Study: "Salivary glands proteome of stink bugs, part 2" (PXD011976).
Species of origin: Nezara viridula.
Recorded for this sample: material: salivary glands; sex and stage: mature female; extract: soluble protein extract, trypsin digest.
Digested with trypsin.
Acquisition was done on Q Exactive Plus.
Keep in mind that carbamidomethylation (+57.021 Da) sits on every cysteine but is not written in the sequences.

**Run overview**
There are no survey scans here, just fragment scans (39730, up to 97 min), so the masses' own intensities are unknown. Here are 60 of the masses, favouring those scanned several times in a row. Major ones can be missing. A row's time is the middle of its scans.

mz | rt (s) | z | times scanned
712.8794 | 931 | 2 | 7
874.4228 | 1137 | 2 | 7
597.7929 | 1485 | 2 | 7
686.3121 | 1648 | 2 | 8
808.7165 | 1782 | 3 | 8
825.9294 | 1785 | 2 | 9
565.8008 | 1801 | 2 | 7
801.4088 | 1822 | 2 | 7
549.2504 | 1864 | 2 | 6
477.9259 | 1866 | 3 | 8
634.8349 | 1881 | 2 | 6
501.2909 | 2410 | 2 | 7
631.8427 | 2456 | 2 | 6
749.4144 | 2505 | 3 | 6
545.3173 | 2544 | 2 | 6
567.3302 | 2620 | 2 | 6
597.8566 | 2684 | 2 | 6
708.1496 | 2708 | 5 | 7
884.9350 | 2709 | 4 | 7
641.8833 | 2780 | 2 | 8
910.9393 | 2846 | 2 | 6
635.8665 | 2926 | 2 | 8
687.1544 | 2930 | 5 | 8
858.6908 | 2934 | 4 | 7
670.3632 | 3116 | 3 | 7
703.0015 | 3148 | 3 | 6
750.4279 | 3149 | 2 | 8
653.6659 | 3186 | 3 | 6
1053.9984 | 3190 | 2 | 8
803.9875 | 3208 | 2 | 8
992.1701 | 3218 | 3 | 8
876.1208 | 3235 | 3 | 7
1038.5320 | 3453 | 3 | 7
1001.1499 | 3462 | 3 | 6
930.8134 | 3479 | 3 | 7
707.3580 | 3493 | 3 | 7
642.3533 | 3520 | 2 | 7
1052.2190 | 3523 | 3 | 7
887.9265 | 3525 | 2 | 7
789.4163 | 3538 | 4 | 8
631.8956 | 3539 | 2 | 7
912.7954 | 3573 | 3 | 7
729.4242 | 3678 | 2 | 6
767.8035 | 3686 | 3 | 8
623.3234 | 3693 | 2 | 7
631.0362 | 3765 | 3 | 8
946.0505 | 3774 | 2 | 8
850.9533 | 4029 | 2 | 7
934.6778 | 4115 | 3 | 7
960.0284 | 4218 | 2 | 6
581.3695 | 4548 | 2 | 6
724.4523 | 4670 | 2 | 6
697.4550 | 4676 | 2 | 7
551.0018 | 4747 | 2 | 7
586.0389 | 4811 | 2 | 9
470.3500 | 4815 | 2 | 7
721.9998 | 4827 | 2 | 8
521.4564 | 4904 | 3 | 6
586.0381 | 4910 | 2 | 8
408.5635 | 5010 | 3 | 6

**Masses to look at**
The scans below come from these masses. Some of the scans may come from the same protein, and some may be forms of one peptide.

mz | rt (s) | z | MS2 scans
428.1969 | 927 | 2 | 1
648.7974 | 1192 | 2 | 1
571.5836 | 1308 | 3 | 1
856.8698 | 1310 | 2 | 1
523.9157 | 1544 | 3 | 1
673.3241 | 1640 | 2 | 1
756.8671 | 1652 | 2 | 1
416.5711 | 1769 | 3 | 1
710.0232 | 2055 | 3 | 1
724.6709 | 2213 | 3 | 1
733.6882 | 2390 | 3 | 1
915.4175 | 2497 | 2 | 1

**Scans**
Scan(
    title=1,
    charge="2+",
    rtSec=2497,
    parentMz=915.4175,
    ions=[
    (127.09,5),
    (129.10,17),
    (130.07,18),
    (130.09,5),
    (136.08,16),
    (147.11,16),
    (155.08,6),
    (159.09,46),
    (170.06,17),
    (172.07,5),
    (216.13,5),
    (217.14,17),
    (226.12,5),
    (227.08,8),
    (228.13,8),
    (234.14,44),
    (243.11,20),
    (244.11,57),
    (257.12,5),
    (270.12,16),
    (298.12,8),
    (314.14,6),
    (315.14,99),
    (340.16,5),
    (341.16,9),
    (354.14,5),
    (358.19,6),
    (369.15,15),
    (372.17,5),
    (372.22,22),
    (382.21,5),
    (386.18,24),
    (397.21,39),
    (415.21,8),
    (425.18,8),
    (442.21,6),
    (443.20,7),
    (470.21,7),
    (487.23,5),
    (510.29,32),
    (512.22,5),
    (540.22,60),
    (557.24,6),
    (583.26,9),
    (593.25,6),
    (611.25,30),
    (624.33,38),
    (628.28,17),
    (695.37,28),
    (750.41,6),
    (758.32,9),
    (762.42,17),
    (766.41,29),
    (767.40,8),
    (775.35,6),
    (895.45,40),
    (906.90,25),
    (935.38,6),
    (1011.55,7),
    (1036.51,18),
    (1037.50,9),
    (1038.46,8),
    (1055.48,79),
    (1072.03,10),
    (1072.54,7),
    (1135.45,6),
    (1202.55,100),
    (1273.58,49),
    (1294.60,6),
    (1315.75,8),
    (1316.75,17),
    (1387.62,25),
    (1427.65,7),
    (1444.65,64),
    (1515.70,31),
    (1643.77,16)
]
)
Shortlist:
* WGAAGNAFCEAANLYSK (firm)
Protein: Alpha-soluble NSF attachment protein (NEZAVI_LOCUS11401, A0A9P0HHJ4)
Interpreted peaks:
| m/z | ion |
|---|---|
| 147.11 | y1 +K |
| 234.14 | y2 +S |
| 397.21 | y3 +Y |
| 510.29 | y4 +L |
| 624.33 | y5 +N |
| 695.37 | y6 +A |
| 766.41 | y7 +A |
| 895.45 | y8 +E |
| 1055.48 | y9 +C |
| 1202.55 | y10 +F |
| 1273.58 | y11 +A |
| 1387.62 | y12 +N |
| 1444.65 | y13 +G |
| 244.11 | b2 +WG |
| 315.14 | b3 +A |
| 386.18 | b4 +A |
| 443.20 | b5 +G |
| 557.24 | b6 +N |
| 628.28 | b7 +A |
| 775.35 | b8 +F |
| 935.38 | b9 +C |
| 129.10 | y1-H2O |
| 130.09 | y1-NH3 |
| 216.13 | y2-H2O |
| 1038.46 | y9-NH3 |
| 540.22 | b6-NH3 |
| 611.25 | b7-NH3 |
| 758.32 | b8-NH3 |
| 358.19 | a4 |
| 415.21 | a5 |
| 906.90 | p-NH3 2+ |
| 172.07 | int GN |
| 228.13 | int NL |
| 243.11 | int AGN |
| 257.12 | int AAN |
| 314.14 | int AAGN |
| 136.08 | immonium Y |
| 159.09 | immonium W |
Probably mixed in: MLAGNLAPDDGSGDLPQLNISYKPQK/3 at m/z 914.80, with y3 372.22, b5 487.23, y6 750.41, b15 1427.65

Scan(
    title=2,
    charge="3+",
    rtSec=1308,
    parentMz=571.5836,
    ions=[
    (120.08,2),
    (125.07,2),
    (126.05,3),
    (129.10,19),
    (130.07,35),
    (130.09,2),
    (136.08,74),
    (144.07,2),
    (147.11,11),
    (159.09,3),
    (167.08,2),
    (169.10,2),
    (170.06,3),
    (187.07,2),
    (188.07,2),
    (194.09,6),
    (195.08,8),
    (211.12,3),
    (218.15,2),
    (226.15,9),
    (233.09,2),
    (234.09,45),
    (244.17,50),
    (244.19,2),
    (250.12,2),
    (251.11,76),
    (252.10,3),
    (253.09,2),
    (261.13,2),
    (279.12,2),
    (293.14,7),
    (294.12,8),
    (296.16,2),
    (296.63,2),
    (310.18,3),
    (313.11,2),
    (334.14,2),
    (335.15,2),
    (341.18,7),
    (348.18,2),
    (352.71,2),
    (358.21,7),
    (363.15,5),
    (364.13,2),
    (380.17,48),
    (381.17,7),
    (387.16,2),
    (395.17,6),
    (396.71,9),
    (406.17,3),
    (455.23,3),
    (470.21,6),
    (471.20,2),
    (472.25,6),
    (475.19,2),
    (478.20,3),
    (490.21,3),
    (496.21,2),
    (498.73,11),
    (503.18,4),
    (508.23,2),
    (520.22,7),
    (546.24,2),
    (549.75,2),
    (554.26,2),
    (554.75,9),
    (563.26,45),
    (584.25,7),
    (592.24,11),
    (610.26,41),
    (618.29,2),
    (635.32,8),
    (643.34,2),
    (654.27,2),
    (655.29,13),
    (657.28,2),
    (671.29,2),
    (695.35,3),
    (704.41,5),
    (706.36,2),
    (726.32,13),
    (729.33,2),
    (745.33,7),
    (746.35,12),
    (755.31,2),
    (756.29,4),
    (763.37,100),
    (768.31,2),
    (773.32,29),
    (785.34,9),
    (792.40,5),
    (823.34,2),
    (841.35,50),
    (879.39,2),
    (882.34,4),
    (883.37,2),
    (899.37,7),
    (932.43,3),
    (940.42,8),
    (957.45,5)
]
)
Shortlist:
* HDAATNYVDAANCYK (firm)
Protein: Alpha-soluble NSF attachment protein (NEZAVI_LOCUS11401, A0A9P0HHJ4)
Interpreted peaks:
| m/z | ion |
|---|---|
| 147.11 | y1 +K |
| 310.18 | y2 +Y |
| 470.21 | y3 +C |
| 584.25 | y4 +N |
| 655.29 | y5 +A |
| 726.32 | y6 +A |
| 841.35 | y7 +D |
| 940.42 | y8 +V |
| 253.09 | b2 +HD |
| 395.17 | b4 +AA |
| 496.21 | b5 +T |
| 610.26 | b6 +N |
| 773.32 | b7 +Y |
| 387.16 | b7 2+ |
| 129.10 | y1-H2O |
| 130.09 | y1-NH3 |
| 823.34 | y7-H2O |
| 478.20 | b5-H2O |
| 592.24 | b6-H2O |
| 296.63 | b6-H2O 2+ |
| 755.31 | b7-H2O |
| 756.29 | b7-NH3 |
| 745.33 | a7 |
| 136.08 | immonium Y |

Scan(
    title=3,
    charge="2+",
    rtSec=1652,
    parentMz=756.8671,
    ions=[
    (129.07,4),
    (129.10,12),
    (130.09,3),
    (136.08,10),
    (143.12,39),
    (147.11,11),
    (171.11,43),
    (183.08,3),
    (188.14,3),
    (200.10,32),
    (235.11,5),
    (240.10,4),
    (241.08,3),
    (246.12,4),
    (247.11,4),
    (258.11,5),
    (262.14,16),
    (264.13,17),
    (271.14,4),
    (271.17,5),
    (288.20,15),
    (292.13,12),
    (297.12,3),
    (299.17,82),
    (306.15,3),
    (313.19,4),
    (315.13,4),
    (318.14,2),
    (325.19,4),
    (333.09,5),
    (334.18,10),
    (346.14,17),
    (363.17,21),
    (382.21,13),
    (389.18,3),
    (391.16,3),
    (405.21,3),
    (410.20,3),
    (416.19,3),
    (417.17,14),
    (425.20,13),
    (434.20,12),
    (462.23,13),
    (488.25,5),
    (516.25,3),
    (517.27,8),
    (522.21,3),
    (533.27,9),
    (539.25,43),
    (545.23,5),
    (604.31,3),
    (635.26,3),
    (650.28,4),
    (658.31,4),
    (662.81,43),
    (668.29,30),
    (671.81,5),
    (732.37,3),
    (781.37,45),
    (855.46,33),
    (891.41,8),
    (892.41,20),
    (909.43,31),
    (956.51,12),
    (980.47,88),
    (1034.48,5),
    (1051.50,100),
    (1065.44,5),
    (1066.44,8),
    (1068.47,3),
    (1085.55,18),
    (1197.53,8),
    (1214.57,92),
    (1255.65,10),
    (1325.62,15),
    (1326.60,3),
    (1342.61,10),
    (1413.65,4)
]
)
Shortlist:
* VAQYAAQLENYDK (firm)
Protein: Alpha-soluble NSF attachment protein (NEZAVI_LOCUS11401, A0A9P0HHJ4)
Interpreted peaks:
| m/z | ion |
|---|---|
| 147.11 | y1 +K |
| 262.14 | y2 +D |
| 425.20 | y3 +Y |
| 539.25 | y4 +N |
| 668.29 | y5 +E |
| 781.37 | y6 +L |
| 909.43 | y7 +Q |
| 980.47 | y8 +A |
| 1051.50 | y9 +A |
| 1214.57 | y10 +Y |
| 671.81 | y11 2+ +Q |
| 1413.65 | y12 +A |
| 171.11 | b2 +VA |
| 299.17 | b3 +Q |
| 462.23 | b4 +Y |
| 533.27 | b5 +A |
| 604.31 | b6 +A |
| 732.37 | b7 +Q |
| 129.10 | y1-H2O |
| 130.09 | y1-NH3 |
| 522.21 | y4-NH3 |
| 650.28 | y5-H2O |
| 891.41 | y7-H2O |
| 892.41 | y7-NH3 |
| 1034.48 | y9-NH3 |
| 1197.53 | y10-NH3 |
| 662.81 | y11-H2O 2+ |
| 143.12 | a2 |
| 271.17 | a3 |
| 200.10 | int AQ |
| 235.11 | int YA |
| 264.13 | int QY-CO |
| 271.14 | int AAQ |
| 292.13 | int QY |
| 306.15 | int YAA |
| 313.19 | int AQL |
| 363.17 | int AQY |
| 434.20 | int AQYA |
| 136.08 | immonium Y |

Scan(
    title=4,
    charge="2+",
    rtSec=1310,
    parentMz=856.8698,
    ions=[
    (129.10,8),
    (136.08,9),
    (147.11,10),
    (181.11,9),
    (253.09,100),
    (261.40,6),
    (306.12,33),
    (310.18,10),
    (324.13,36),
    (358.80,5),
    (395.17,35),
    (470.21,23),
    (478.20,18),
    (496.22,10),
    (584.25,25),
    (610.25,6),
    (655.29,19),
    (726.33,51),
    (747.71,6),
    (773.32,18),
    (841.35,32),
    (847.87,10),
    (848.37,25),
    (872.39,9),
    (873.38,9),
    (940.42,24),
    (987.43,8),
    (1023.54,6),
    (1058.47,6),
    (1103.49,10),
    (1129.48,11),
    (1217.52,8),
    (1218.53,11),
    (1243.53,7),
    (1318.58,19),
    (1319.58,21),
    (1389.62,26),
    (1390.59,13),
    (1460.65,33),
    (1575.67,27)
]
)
The same neutral mass as scan 2, at another charge and at about the same time. Recurring here: that scan's y1, y2, y3, y4, y5, y6, y7 and y8.
Shortlist:
* HDAATNYVDAANCYK (firm)
Protein: Alpha-soluble NSF attachment protein (NEZAVI_LOCUS11401, A0A9P0HHJ4)
Interpreted peaks:
| m/z | ion |
|---|---|
| 147.11 | y1 +K |
| 310.18 | y2 +Y |
| 470.21 | y3 +C |
| 584.25 | y4 +N |
| 655.29 | y5 +A |
| 726.33 | y6 +A |
| 841.35 | y7 +D |
| 940.42 | y8 +V |
| 1103.49 | y9 +Y |
| 1217.52 | y10 +N |
| 1318.58 | y11 +T |
| 1389.62 | y12 +A |
| 1460.65 | y13 +A |
| 1575.67 | y14 +D |
| 253.09 | b2 +HD |
| 324.13 | b3 +A |
| 395.17 | b4 +A |
| 496.22 | b5 +T |
| 610.25 | b6 +N |
| 773.32 | b7 +Y |
| 872.39 | b8 +V |
| 987.43 | b9 +D |
| 1058.47 | b10 +A |
| 1129.48 | b11 +A |
| 1243.53 | b12 +N |
| 129.10 | y1-H2O |
| 306.12 | b3-H2O |
| 478.20 | b5-H2O |
| 847.87 | p-H2O 2+ |
| 848.37 | p-NH3 2+ |
| 136.08 | immonium Y |
| 1218.53 | y10 iso1 |
| 1319.58 | y11 iso1 |

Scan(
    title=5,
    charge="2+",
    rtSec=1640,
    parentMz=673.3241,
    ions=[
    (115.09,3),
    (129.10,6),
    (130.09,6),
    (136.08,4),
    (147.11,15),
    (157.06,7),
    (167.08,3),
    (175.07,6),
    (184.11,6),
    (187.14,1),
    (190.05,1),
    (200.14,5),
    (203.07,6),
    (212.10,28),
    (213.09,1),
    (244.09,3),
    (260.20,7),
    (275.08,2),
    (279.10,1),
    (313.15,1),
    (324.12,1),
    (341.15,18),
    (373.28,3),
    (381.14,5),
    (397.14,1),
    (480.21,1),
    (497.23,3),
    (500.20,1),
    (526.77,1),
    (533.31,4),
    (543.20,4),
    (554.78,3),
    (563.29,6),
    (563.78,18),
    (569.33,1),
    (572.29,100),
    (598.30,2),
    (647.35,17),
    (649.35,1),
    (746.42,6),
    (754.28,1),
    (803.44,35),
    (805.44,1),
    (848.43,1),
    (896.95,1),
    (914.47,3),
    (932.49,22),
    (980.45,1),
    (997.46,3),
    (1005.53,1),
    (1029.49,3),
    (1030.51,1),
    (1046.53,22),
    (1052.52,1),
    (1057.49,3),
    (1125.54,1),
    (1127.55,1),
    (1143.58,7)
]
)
Shortlist:
* SDPNEGVNCLLK (firm)
Protein: Alpha-soluble NSF attachment protein (NEZAVI_LOCUS11401, A0A9P0HHJ4)
Interpreted peaks:
| m/z | ion |
|---|---|
| 147.11 | y1 +K |
| 260.20 | y2 +L |
| 373.28 | y3 +L |
| 533.31 | y4 +C |
| 647.35 | y5 +N |
| 746.42 | y6 +V |
| 803.44 | y7 +G |
| 932.49 | y8 +E |
| 1046.53 | y9 +N |
| 1143.58 | y10 +P |
| 572.29 | y10 2+ |
| 203.07 | b2 +SD |
| 543.20 | b5 +PNE |
| 129.10 | y1-H2O |
| 130.09 | y1-NH3 |
| 563.29 | y10-H2O 2+ |
| 563.78 | y10-NH3 2+ |
| 397.14 | b4-NH3 |
| 175.07 | a2 |
| 184.11 | int PN-CO |
| 212.10 | int PN |
| 213.09 | int DP |
| 244.09 | int NE |
| 275.08 | int NC |
| 341.15 | int PNE |
| 497.23 | int PNEGV |

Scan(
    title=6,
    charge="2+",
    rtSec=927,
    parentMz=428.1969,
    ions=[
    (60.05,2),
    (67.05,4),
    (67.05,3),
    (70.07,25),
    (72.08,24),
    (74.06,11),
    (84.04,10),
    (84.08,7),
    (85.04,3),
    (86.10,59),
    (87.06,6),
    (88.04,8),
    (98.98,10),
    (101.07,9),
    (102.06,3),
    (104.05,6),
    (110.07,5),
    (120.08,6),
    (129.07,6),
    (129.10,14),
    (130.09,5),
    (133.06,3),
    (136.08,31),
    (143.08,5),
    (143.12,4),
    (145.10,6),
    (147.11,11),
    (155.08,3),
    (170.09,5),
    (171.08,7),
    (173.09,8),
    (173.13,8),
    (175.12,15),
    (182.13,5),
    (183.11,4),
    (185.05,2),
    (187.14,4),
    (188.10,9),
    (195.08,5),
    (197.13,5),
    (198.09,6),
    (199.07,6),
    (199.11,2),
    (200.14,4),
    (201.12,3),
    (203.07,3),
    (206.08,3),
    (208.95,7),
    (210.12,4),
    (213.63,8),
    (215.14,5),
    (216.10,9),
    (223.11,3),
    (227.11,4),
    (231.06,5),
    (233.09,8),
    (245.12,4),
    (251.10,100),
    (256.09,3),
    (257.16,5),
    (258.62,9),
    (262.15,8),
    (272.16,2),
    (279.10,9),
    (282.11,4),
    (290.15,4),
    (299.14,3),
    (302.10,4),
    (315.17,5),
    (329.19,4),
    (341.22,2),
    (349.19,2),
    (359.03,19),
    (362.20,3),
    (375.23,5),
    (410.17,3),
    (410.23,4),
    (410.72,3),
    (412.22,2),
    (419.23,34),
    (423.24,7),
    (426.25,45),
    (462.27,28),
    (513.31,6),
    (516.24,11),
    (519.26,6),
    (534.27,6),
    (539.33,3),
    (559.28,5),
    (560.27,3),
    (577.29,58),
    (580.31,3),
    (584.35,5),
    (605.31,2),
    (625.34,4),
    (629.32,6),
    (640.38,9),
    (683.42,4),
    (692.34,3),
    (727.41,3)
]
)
Shortlist:
* DYDSISR (good)
Protein: Alpha-soluble NSF attachment protein (NEZAVI_LOCUS11401, A0A9P0HHJ4)
Interpreted peaks:
| m/z | ion |
|---|---|
| 175.12 | y1 +R |
| 262.15 | y2 +S |
| 375.23 | y3 +I |
| 462.27 | y4 +S |
| 577.29 | y5 +D |
| 279.10 | b2 +DY |
| 245.12 | y2-NH3 |
| 559.28 | y5-H2O |
| 88.04 | a1 |
| 251.10 | a2 |
| 60.05 | immonium S |
| 86.10 | immonium L/I |
| 136.08 | immonium Y |
Probably mixed in: QSTLPGPR/2 at m/z 428.24, with b2 216.10, y3 329.19, y4 426.25, y5 539.33, y6 640.38, y7 727.41

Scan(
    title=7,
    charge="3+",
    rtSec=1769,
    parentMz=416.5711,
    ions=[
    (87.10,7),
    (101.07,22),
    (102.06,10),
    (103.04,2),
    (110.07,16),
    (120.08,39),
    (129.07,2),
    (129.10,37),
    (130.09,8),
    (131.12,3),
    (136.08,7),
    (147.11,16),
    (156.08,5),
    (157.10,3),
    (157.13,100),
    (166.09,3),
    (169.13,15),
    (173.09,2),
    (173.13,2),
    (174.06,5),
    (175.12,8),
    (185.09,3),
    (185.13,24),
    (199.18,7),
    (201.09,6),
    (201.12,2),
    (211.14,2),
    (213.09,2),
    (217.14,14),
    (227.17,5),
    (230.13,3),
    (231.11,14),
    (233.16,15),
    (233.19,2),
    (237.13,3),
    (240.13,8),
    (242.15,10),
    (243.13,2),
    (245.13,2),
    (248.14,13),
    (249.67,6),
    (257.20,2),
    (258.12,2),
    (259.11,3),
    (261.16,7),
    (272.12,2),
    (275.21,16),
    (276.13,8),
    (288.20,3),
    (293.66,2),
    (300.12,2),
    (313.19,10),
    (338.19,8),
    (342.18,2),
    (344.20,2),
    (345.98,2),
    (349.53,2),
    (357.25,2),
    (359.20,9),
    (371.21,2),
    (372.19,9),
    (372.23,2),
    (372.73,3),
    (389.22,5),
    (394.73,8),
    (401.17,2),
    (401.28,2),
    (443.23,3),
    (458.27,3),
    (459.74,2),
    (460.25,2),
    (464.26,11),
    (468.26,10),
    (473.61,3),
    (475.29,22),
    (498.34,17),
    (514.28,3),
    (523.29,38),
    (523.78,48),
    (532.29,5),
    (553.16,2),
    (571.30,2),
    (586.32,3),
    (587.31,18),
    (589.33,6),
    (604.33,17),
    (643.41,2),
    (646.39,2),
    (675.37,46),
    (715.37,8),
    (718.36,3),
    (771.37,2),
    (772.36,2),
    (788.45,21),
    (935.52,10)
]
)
Shortlist:
* ALQFLAEAEKK (firm)
Protein: Alpha-soluble NSF attachment protein (NEZAVI_LOCUS11401, A0A9P0HHJ4)
Interpreted peaks:
| m/z | ion |
|---|---|
| 147.11 | y1 +K |
| 275.21 | y2 +K |
| 475.29 | y4 +AE |
| 604.33 | y5 +E |
| 675.37 | y6 +A |
| 338.19 | y6 2+ |
| 788.45 | y7 +L |
| 394.73 | y7 2+ |
| 935.52 | y8 +F |
| 468.26 | y8 2+ |
| 532.29 | y9 2+ +Q |
| 185.13 | b2 +AL |
| 313.19 | b3 +Q |
| 460.25 | b4 +F |
| 129.10 | y1-H2O |
| 130.09 | y1-NH3 |
| 257.20 | y2-H2O |
| 586.32 | y5-H2O |
| 293.66 | y5-H2O 2+ |
| 459.74 | y8-NH3 2+ |
| 523.29 | y9-H2O 2+ |
| 523.78 | y9-NH3 2+ |
| 443.23 | b4-NH3 |
| 157.13 | a2 |
| 173.09 | int AE-CO |
| 201.09 | int AE |
| 233.16 | int FL-CO |
| 242.15 | int LQ |
| 248.14 | int QF-CO |
| 261.16 | int FL |
| 272.12 | int AEA |
| 276.13 | int QF |
| 389.22 | int LQF |
| 401.17 | int AEAE |
| 101.07 | immonium Q |
| 102.06 | immonium E |
| 120.08 | immonium F |

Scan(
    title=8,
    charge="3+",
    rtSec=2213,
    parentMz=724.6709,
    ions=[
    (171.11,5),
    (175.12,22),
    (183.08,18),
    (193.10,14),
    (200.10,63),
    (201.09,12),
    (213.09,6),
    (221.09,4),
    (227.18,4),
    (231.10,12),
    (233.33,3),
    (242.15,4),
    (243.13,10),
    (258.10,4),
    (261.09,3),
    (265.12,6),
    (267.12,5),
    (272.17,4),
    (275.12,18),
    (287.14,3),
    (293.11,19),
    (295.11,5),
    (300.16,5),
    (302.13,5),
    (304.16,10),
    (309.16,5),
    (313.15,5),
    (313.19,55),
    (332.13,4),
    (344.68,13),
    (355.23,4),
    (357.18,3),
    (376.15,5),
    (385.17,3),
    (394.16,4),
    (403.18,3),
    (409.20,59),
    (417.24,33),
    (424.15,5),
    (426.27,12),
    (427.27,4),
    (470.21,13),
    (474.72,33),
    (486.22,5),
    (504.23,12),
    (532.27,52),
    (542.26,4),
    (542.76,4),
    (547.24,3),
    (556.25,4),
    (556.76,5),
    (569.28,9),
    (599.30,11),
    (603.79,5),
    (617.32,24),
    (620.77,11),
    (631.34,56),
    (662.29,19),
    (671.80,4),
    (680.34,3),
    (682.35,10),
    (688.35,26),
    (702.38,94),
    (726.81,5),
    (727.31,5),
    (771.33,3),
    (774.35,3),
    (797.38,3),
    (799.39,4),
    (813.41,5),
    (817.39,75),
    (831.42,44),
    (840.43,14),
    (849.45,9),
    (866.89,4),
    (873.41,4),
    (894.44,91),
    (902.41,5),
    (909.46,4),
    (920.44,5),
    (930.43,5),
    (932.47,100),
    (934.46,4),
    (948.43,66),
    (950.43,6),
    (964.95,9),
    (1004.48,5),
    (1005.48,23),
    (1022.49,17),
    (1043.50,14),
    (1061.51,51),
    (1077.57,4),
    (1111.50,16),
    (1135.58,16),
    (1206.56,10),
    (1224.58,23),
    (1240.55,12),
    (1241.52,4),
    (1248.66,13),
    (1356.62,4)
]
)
Shortlist:
* HHQTIAEMYETEAVDLER (firm)
Protein: Alpha-soluble NSF attachment protein (NEZAVI_LOCUS11401, A0A9P0HHJ4)
Interpreted peaks:
| m/z | ion |
|---|---|
| 175.12 | y1 +R |
| 304.16 | y2 +E |
| 417.24 | y3 +L |
| 532.27 | y4 +D |
| 631.34 | y5 +V |
| 702.38 | y6 +A |
| 831.42 | y7 +E |
| 932.47 | y8 +T |
| 1061.51 | y9 +E |
| 1224.58 | y10 +Y |
| 275.12 | b2 +HH |
| 403.18 | b3 +Q |
| 504.23 | b4 +T |
| 617.32 | b5 +I |
| 309.16 | b5 2+ |
| 688.35 | b6 +A |
| 344.68 | b6 2+ |
| 817.39 | b7 +E |
| 409.20 | b7 2+ |
| 948.43 | b8 +M |
| 474.72 | b8 2+ |
| 1111.50 | b9 +Y |
| 556.25 | b9 2+ |
| 1240.55 | b10 +E |
| 620.77 | b10 2+ |
| 287.14 | y2-NH3 |
| 813.41 | y7-H2O |
| 1043.50 | y9-H2O |
| 1206.56 | y10-H2O |
| 603.79 | y10-H2O 2+ |
| 385.17 | b3-H2O |
| 486.22 | b4-H2O |
| 599.30 | b5-H2O |
| 300.16 | b5-H2O 2+ |
| 799.39 | b7-H2O |
| 930.43 | b8-H2O |
| 547.24 | b9-H2O 2+ |
| 662.29 | b11-H2O 2+ |
| 726.81 | b12-H2O 2+ |
| 727.31 | b12-NH3 2+ |
| 920.44 | a8 |
| 171.11 | int AV |
| 183.08 | int AE-H2O |
| 201.09 | int AE |
| 213.09 | int ET-H2O |
| 231.10 | int ET |
| 243.13 | int LE |
| 261.09 | int EM |
| 265.12 | int YE-CO |
| 267.12 | int MY-CO |
| 293.11 | int YE |
| 295.11 | int MY |
| 302.13 | int TEA |
| 332.13 | int AEM |
| 376.15 | int YET-H2O |
| 394.16 | int YET |
| 424.15 | int EMY |
| 556.76 | b9 2+ iso1 |
Probably mixed in: AQLLQPDLVCYK/2 at m/z 724.38, with b2 200.10, b3 313.19, b4 426.27, y3 470.21, y4 569.28, y5 682.35, y6 797.38, y7 894.44, y8 1022.49, y9 1135.58, y10 1248.66

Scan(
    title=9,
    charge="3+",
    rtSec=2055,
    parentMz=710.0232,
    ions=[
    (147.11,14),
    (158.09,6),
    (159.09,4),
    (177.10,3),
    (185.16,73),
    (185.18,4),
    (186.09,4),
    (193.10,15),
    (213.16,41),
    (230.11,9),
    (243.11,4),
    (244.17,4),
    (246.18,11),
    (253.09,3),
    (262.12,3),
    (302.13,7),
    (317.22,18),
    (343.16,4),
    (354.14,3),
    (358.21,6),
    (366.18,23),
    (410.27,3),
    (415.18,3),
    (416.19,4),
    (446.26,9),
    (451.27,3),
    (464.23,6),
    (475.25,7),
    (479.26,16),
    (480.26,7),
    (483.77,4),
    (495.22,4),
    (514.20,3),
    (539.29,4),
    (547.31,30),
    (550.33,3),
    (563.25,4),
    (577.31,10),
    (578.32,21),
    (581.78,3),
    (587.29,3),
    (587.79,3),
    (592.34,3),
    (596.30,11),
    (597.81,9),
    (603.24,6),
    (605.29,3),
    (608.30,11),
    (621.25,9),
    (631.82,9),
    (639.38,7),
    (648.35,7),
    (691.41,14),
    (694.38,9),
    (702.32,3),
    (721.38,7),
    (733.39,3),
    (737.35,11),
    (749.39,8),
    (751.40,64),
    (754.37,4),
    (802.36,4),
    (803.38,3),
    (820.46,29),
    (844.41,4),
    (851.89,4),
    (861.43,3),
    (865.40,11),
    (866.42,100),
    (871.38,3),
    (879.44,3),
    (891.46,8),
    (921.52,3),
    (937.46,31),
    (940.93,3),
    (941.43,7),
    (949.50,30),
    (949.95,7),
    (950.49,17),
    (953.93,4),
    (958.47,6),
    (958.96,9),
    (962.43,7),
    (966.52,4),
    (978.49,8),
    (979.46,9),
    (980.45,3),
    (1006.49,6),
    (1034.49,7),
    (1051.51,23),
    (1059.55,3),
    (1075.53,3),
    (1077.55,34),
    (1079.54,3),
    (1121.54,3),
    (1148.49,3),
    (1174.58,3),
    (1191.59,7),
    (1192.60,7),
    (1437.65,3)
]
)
Shortlist:
* VLIDHIEEQNADGFTEAVK (firm)
Protein: Alpha-soluble NSF attachment protein (NEZAVI_LOCUS11401, A0A9P0HHJ4)
Interpreted peaks:
| m/z | ion |
|---|---|
| 147.11 | y1 +K |
| 246.18 | y2 +V |
| 317.22 | y3 +A |
| 446.26 | y4 +E |
| 547.31 | y5 +T |
| 694.38 | y6 +F |
| 751.40 | y7 +G |
| 866.42 | y8 +D |
| 937.46 | y9 +A |
| 1051.51 | y10 +N |
| 1437.65 | y13 +EEQ |
| 844.41 | y15 2+ +HI |
| 958.47 | y17 2+ +ID |
| 213.16 | b2 +VL |
| 578.32 | b5 +IDH |
| 691.41 | b6 +I |
| 820.46 | b7 +E |
| 949.50 | b8 +E |
| 475.25 | b8 2+ |
| 1077.55 | b9 +Q |
| 539.29 | b9 2+ |
| 1191.59 | b10 +N |
| 596.30 | b10 2+ |
| 631.82 | b11 2+ +A |
| 733.39 | y7-H2O |
| 1034.49 | y10-NH3 |
| 581.78 | y11-NH3 2+ |
| 949.95 | y17-NH3 2+ |
| 1006.49 | y18-NH3 2+ |
| 1059.55 | b9-H2O |
| 1174.58 | b10-NH3 |
| 587.29 | b10-H2O 2+ |
| 587.79 | b10-NH3 2+ |
| 185.16 | a2 |
| 550.33 | a5 |
| 158.09 | int NA-CO |
| 186.09 | int NA |
| 243.11 | int QN |
| 253.09 | int DH |
| 302.13 | int TEA |
| 366.18 | int IDH |
| 479.26 | int LIDH |
| 495.22 | int DHIE |
| 1192.60 | b10 iso1 |

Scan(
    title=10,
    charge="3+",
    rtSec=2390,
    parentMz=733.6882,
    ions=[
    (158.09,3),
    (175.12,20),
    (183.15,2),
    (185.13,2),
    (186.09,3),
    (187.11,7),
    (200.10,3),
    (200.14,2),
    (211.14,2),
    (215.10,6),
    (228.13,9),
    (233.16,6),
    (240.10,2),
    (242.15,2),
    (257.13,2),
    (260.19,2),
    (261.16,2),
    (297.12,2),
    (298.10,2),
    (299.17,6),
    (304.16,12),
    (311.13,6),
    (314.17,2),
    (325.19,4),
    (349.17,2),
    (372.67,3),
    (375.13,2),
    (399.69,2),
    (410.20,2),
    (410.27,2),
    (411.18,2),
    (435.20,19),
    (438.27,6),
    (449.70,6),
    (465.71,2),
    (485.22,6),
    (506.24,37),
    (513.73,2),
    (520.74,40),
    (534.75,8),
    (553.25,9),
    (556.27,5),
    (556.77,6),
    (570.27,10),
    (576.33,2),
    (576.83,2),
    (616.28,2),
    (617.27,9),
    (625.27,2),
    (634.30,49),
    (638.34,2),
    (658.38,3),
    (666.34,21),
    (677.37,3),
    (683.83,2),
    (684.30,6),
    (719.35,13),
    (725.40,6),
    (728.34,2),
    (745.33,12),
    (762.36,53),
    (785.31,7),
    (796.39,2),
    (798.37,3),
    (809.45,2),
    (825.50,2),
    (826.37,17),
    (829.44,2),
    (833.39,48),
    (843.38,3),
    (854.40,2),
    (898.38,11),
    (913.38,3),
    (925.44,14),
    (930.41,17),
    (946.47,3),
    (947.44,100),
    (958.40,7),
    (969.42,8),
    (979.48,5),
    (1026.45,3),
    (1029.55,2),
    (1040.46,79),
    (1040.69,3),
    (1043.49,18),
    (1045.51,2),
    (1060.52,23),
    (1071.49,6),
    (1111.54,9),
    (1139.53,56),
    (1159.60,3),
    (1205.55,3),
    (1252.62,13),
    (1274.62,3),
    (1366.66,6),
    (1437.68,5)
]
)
Shortlist:
* AALCHLCVDVLNAQQAMER (firm)
Protein: Alpha-soluble NSF attachment protein (NEZAVI_LOCUS11401, A0A9P0HHJ4)
Interpreted peaks:
| m/z | ion |
|---|---|
| 175.12 | y1 +R |
| 304.16 | y2 +E |
| 435.20 | y3 +M |
| 506.24 | y4 +A |
| 634.30 | y5 +Q |
| 762.36 | y6 +Q |
| 833.39 | y7 +A |
| 947.44 | y8 +N |
| 1060.52 | y9 +L |
| 1159.60 | y10 +V |
| 1274.62 | y11 +D |
| 553.25 | b5 |
| 666.34 | b6 +L |
| 826.37 | b7 +C |
| 925.44 | b8 +V |
| 1040.46 | b9 +D |
| 520.74 | b9 2+ |
| 1139.53 | b10 +V |
| 570.27 | b10 2+ |
| 1252.62 | b11 +L |
| 1366.66 | b12 +N |
| 683.83 | b12 2+ |
| 719.35 | b13 2+ +A |
| 158.09 | y1-NH3 |
| 616.28 | y5-H2O |
| 617.27 | y5-NH3 |
| 745.33 | y6-NH3 |
| 372.67 | y6-H2O 2+ |
| 930.41 | y8-NH3 |
| 465.71 | y8-NH3 2+ |
| 1043.49 | y9-NH3 |
| 638.34 | a6 |
| 798.37 | a7 |
| 1111.54 | a10 |
| 185.13 | int AL |
| 186.09 | int NA |
| 187.11 | int VD-CO |
| 200.10 | int AQ |
| 200.14 | int LN-CO |
| 215.10 | int VD |
| 228.13 | int LN |
| 298.10 | int CH |
| 299.17 | int LNA |
| 314.17 | int VDV |
| 411.18 | int LCH |

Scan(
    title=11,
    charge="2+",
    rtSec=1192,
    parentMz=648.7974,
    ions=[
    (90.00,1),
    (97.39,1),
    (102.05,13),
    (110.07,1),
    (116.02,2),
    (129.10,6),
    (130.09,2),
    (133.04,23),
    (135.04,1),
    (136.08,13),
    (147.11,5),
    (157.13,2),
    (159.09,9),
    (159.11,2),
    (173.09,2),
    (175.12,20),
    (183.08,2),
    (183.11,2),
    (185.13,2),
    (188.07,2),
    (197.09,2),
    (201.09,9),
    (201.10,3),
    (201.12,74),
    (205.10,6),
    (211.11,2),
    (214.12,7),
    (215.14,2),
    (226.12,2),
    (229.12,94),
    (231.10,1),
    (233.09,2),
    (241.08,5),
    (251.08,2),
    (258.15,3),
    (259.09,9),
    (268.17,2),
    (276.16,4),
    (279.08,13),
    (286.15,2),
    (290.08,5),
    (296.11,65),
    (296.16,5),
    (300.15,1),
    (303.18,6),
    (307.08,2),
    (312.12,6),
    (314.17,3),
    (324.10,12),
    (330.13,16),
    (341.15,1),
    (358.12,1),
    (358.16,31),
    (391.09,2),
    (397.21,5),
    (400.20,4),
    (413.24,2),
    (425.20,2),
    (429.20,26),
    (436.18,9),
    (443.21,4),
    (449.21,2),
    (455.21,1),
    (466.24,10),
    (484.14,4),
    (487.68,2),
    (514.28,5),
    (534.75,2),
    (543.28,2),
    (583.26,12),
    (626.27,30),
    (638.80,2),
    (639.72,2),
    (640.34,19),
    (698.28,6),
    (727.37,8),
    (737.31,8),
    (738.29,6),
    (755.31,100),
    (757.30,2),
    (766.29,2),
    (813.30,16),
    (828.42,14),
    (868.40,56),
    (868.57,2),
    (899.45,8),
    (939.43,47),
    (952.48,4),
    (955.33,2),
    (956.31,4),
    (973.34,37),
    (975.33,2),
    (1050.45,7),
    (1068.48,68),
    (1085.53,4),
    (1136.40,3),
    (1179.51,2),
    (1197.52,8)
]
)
Shortlist:
* VEEAIECYQR (firm)
Protein: Alpha-soluble NSF attachment protein (NEZAVI_LOCUS11401, A0A9P0HHJ4)
Interpreted peaks:
| m/z | ion |
|---|---|
| 175.12 | y1 +R |
| 303.18 | y2 +Q |
| 466.24 | y3 +Y |
| 626.27 | y4 +C |
| 755.31 | y5 +E |
| 868.40 | y6 +I |
| 939.43 | y7 +A |
| 1068.48 | y8 +E |
| 1197.52 | y9 +E |
| 229.12 | b2 +VE |
| 358.16 | b3 +E |
| 429.20 | b4 +A |
| 286.15 | y2-NH3 |
| 449.21 | y3-NH3 |
| 737.31 | y5-H2O |
| 738.29 | y5-NH3 |
| 1179.51 | y9-H2O |
| 211.11 | b2-H2O |
| 201.12 | a2 |
| 157.13 | int AI-CO |
| 173.09 | int EA-CO |
| 183.08 | int EA-H2O |
| 185.13 | int AI |
| 201.09 | int EA |
| 231.10 | int EE-CO |
| 241.08 | int EE-H2O |
| 259.09 | int EE |
| 290.08 | int EC |
| 296.11 | int CY-CO |
| 296.16 | int EAI-H2O |
| 312.12 | int EEA-H2O |
| 314.17 | int EAI |
| 324.10 | int CY |
| 330.13 | int EEA |
| 443.21 | int EEAI |
| 102.05 | immonium E |
| 133.04 | immonium C(cam) |
| 136.08 | immonium Y |

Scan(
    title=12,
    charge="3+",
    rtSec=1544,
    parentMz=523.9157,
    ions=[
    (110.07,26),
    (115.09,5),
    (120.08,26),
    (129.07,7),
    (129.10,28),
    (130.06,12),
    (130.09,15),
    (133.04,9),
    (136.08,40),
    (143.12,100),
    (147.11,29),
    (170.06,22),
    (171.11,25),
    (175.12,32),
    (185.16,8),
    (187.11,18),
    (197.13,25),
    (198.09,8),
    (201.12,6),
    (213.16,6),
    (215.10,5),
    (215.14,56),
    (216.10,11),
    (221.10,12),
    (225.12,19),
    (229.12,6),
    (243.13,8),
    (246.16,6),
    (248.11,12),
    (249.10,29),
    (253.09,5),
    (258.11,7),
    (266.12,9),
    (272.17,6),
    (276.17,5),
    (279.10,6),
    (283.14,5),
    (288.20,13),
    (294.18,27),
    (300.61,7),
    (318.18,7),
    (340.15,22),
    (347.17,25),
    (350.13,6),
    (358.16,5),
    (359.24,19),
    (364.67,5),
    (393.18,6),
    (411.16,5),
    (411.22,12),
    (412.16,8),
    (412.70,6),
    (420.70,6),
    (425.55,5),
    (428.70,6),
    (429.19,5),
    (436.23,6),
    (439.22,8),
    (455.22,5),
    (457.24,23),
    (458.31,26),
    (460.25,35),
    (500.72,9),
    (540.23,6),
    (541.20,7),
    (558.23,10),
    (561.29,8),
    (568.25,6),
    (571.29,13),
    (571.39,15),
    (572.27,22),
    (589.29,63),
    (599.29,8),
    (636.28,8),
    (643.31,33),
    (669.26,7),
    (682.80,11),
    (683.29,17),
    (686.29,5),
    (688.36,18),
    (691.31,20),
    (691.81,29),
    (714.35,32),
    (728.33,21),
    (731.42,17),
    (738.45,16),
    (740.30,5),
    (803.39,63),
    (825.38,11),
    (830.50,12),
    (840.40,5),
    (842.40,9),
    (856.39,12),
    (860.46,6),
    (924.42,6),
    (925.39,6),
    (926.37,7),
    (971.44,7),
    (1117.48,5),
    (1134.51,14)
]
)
Shortlist:
* AVQHYEQAADYFK (firm)
Protein: Alpha-soluble NSF attachment protein (NEZAVI_LOCUS11401, A0A9P0HHJ4)
Interpreted peaks:
| m/z | ion |
|---|---|
| 147.11 | y1 +K |
| 294.18 | y2 +F |
| 457.24 | y3 +Y |
| 572.27 | y4 +D |
| 643.31 | y5 +A |
| 714.35 | y6 +A |
| 842.40 | y7 +Q |
| 971.44 | y8 +E |
| 1134.51 | y9 +Y |
| 636.28 | y10 2+ +H |
| 171.11 | b2 +AV |
| 436.23 | b4 +QH |
| 599.29 | b5 +Y |
| 728.33 | b6 +E |
| 364.67 | b6 2+ |
| 856.39 | b7 +Q |
| 428.70 | b7 2+ |
| 129.10 | y1-H2O |
| 130.09 | y1-NH3 |
| 276.17 | y2-H2O |
| 825.38 | y7-NH3 |
| 412.70 | y7-H2O 2+ |
| 1117.48 | y9-NH3 |
| 691.31 | y11-H2O 2+ |
| 691.81 | y11-NH3 2+ |
| 455.22 | b8-H2O 2+ |
| 143.12 | a2 |
| 258.11 | int AAD |
| 350.13 | int ADY |
| 429.19 | int QHY |
| 558.23 | int QHYE |
| 110.07 | immonium H |
| 120.08 | immonium F |
| 136.08 | immonium Y |

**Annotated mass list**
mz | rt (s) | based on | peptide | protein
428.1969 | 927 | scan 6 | DYDSISR | Alpha-soluble NSF attachment protein (A0A9P0HHJ4)
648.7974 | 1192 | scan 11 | VEEAIECYQR | Alpha-soluble NSF attachment protein (A0A9P0HHJ4)
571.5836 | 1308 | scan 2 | HDAATNYVDAANCYK | Alpha-soluble NSF attachment protein (A0A9P0HHJ4)
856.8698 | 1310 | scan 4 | HDAATNYVDAANCYK | Alpha-soluble NSF attachment protein (A0A9P0HHJ4)
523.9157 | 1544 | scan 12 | AVQHYEQAADYFK | Alpha-soluble NSF attachment protein (A0A9P0HHJ4)
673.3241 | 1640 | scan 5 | SDPNEGVNCLLK | Alpha-soluble NSF attachment protein (A0A9P0HHJ4)
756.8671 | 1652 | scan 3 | VAQYAAQLENYDK | Alpha-soluble NSF attachment protein (A0A9P0HHJ4)
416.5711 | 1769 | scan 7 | ALQFLAEAEKK | Alpha-soluble NSF attachment protein (A0A9P0HHJ4)
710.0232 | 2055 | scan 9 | VLIDHIEEQNADGFTEAVK | Alpha-soluble NSF attachment protein (A0A9P0HHJ4)
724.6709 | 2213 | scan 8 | HHQTIAEMYETEAVDLER | Alpha-soluble NSF attachment protein (A0A9P0HHJ4)
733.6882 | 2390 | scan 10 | AALCHLCVDVLNAQQAMER | Alpha-soluble NSF attachment protein (A0A9P0HHJ4)
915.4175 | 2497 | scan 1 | WGAAGNAFCEAANLYSK | Alpha-soluble NSF attachment protein (A0A9P0HHJ4)

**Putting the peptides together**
- Scans 1, 2, 3, 4, 5, 6, 7, 8, 9, 10, 11 and 12: 11 peptides of Alpha-soluble NSF attachment protein (NEZAVI_LOCUS11401, A0A9P0HHJ4). These scans cover residues 8-18, 37-46, 57-73, 78-92, 94-105, 122-152, 167-179, 208-226 and 245-270 of its 293 residues.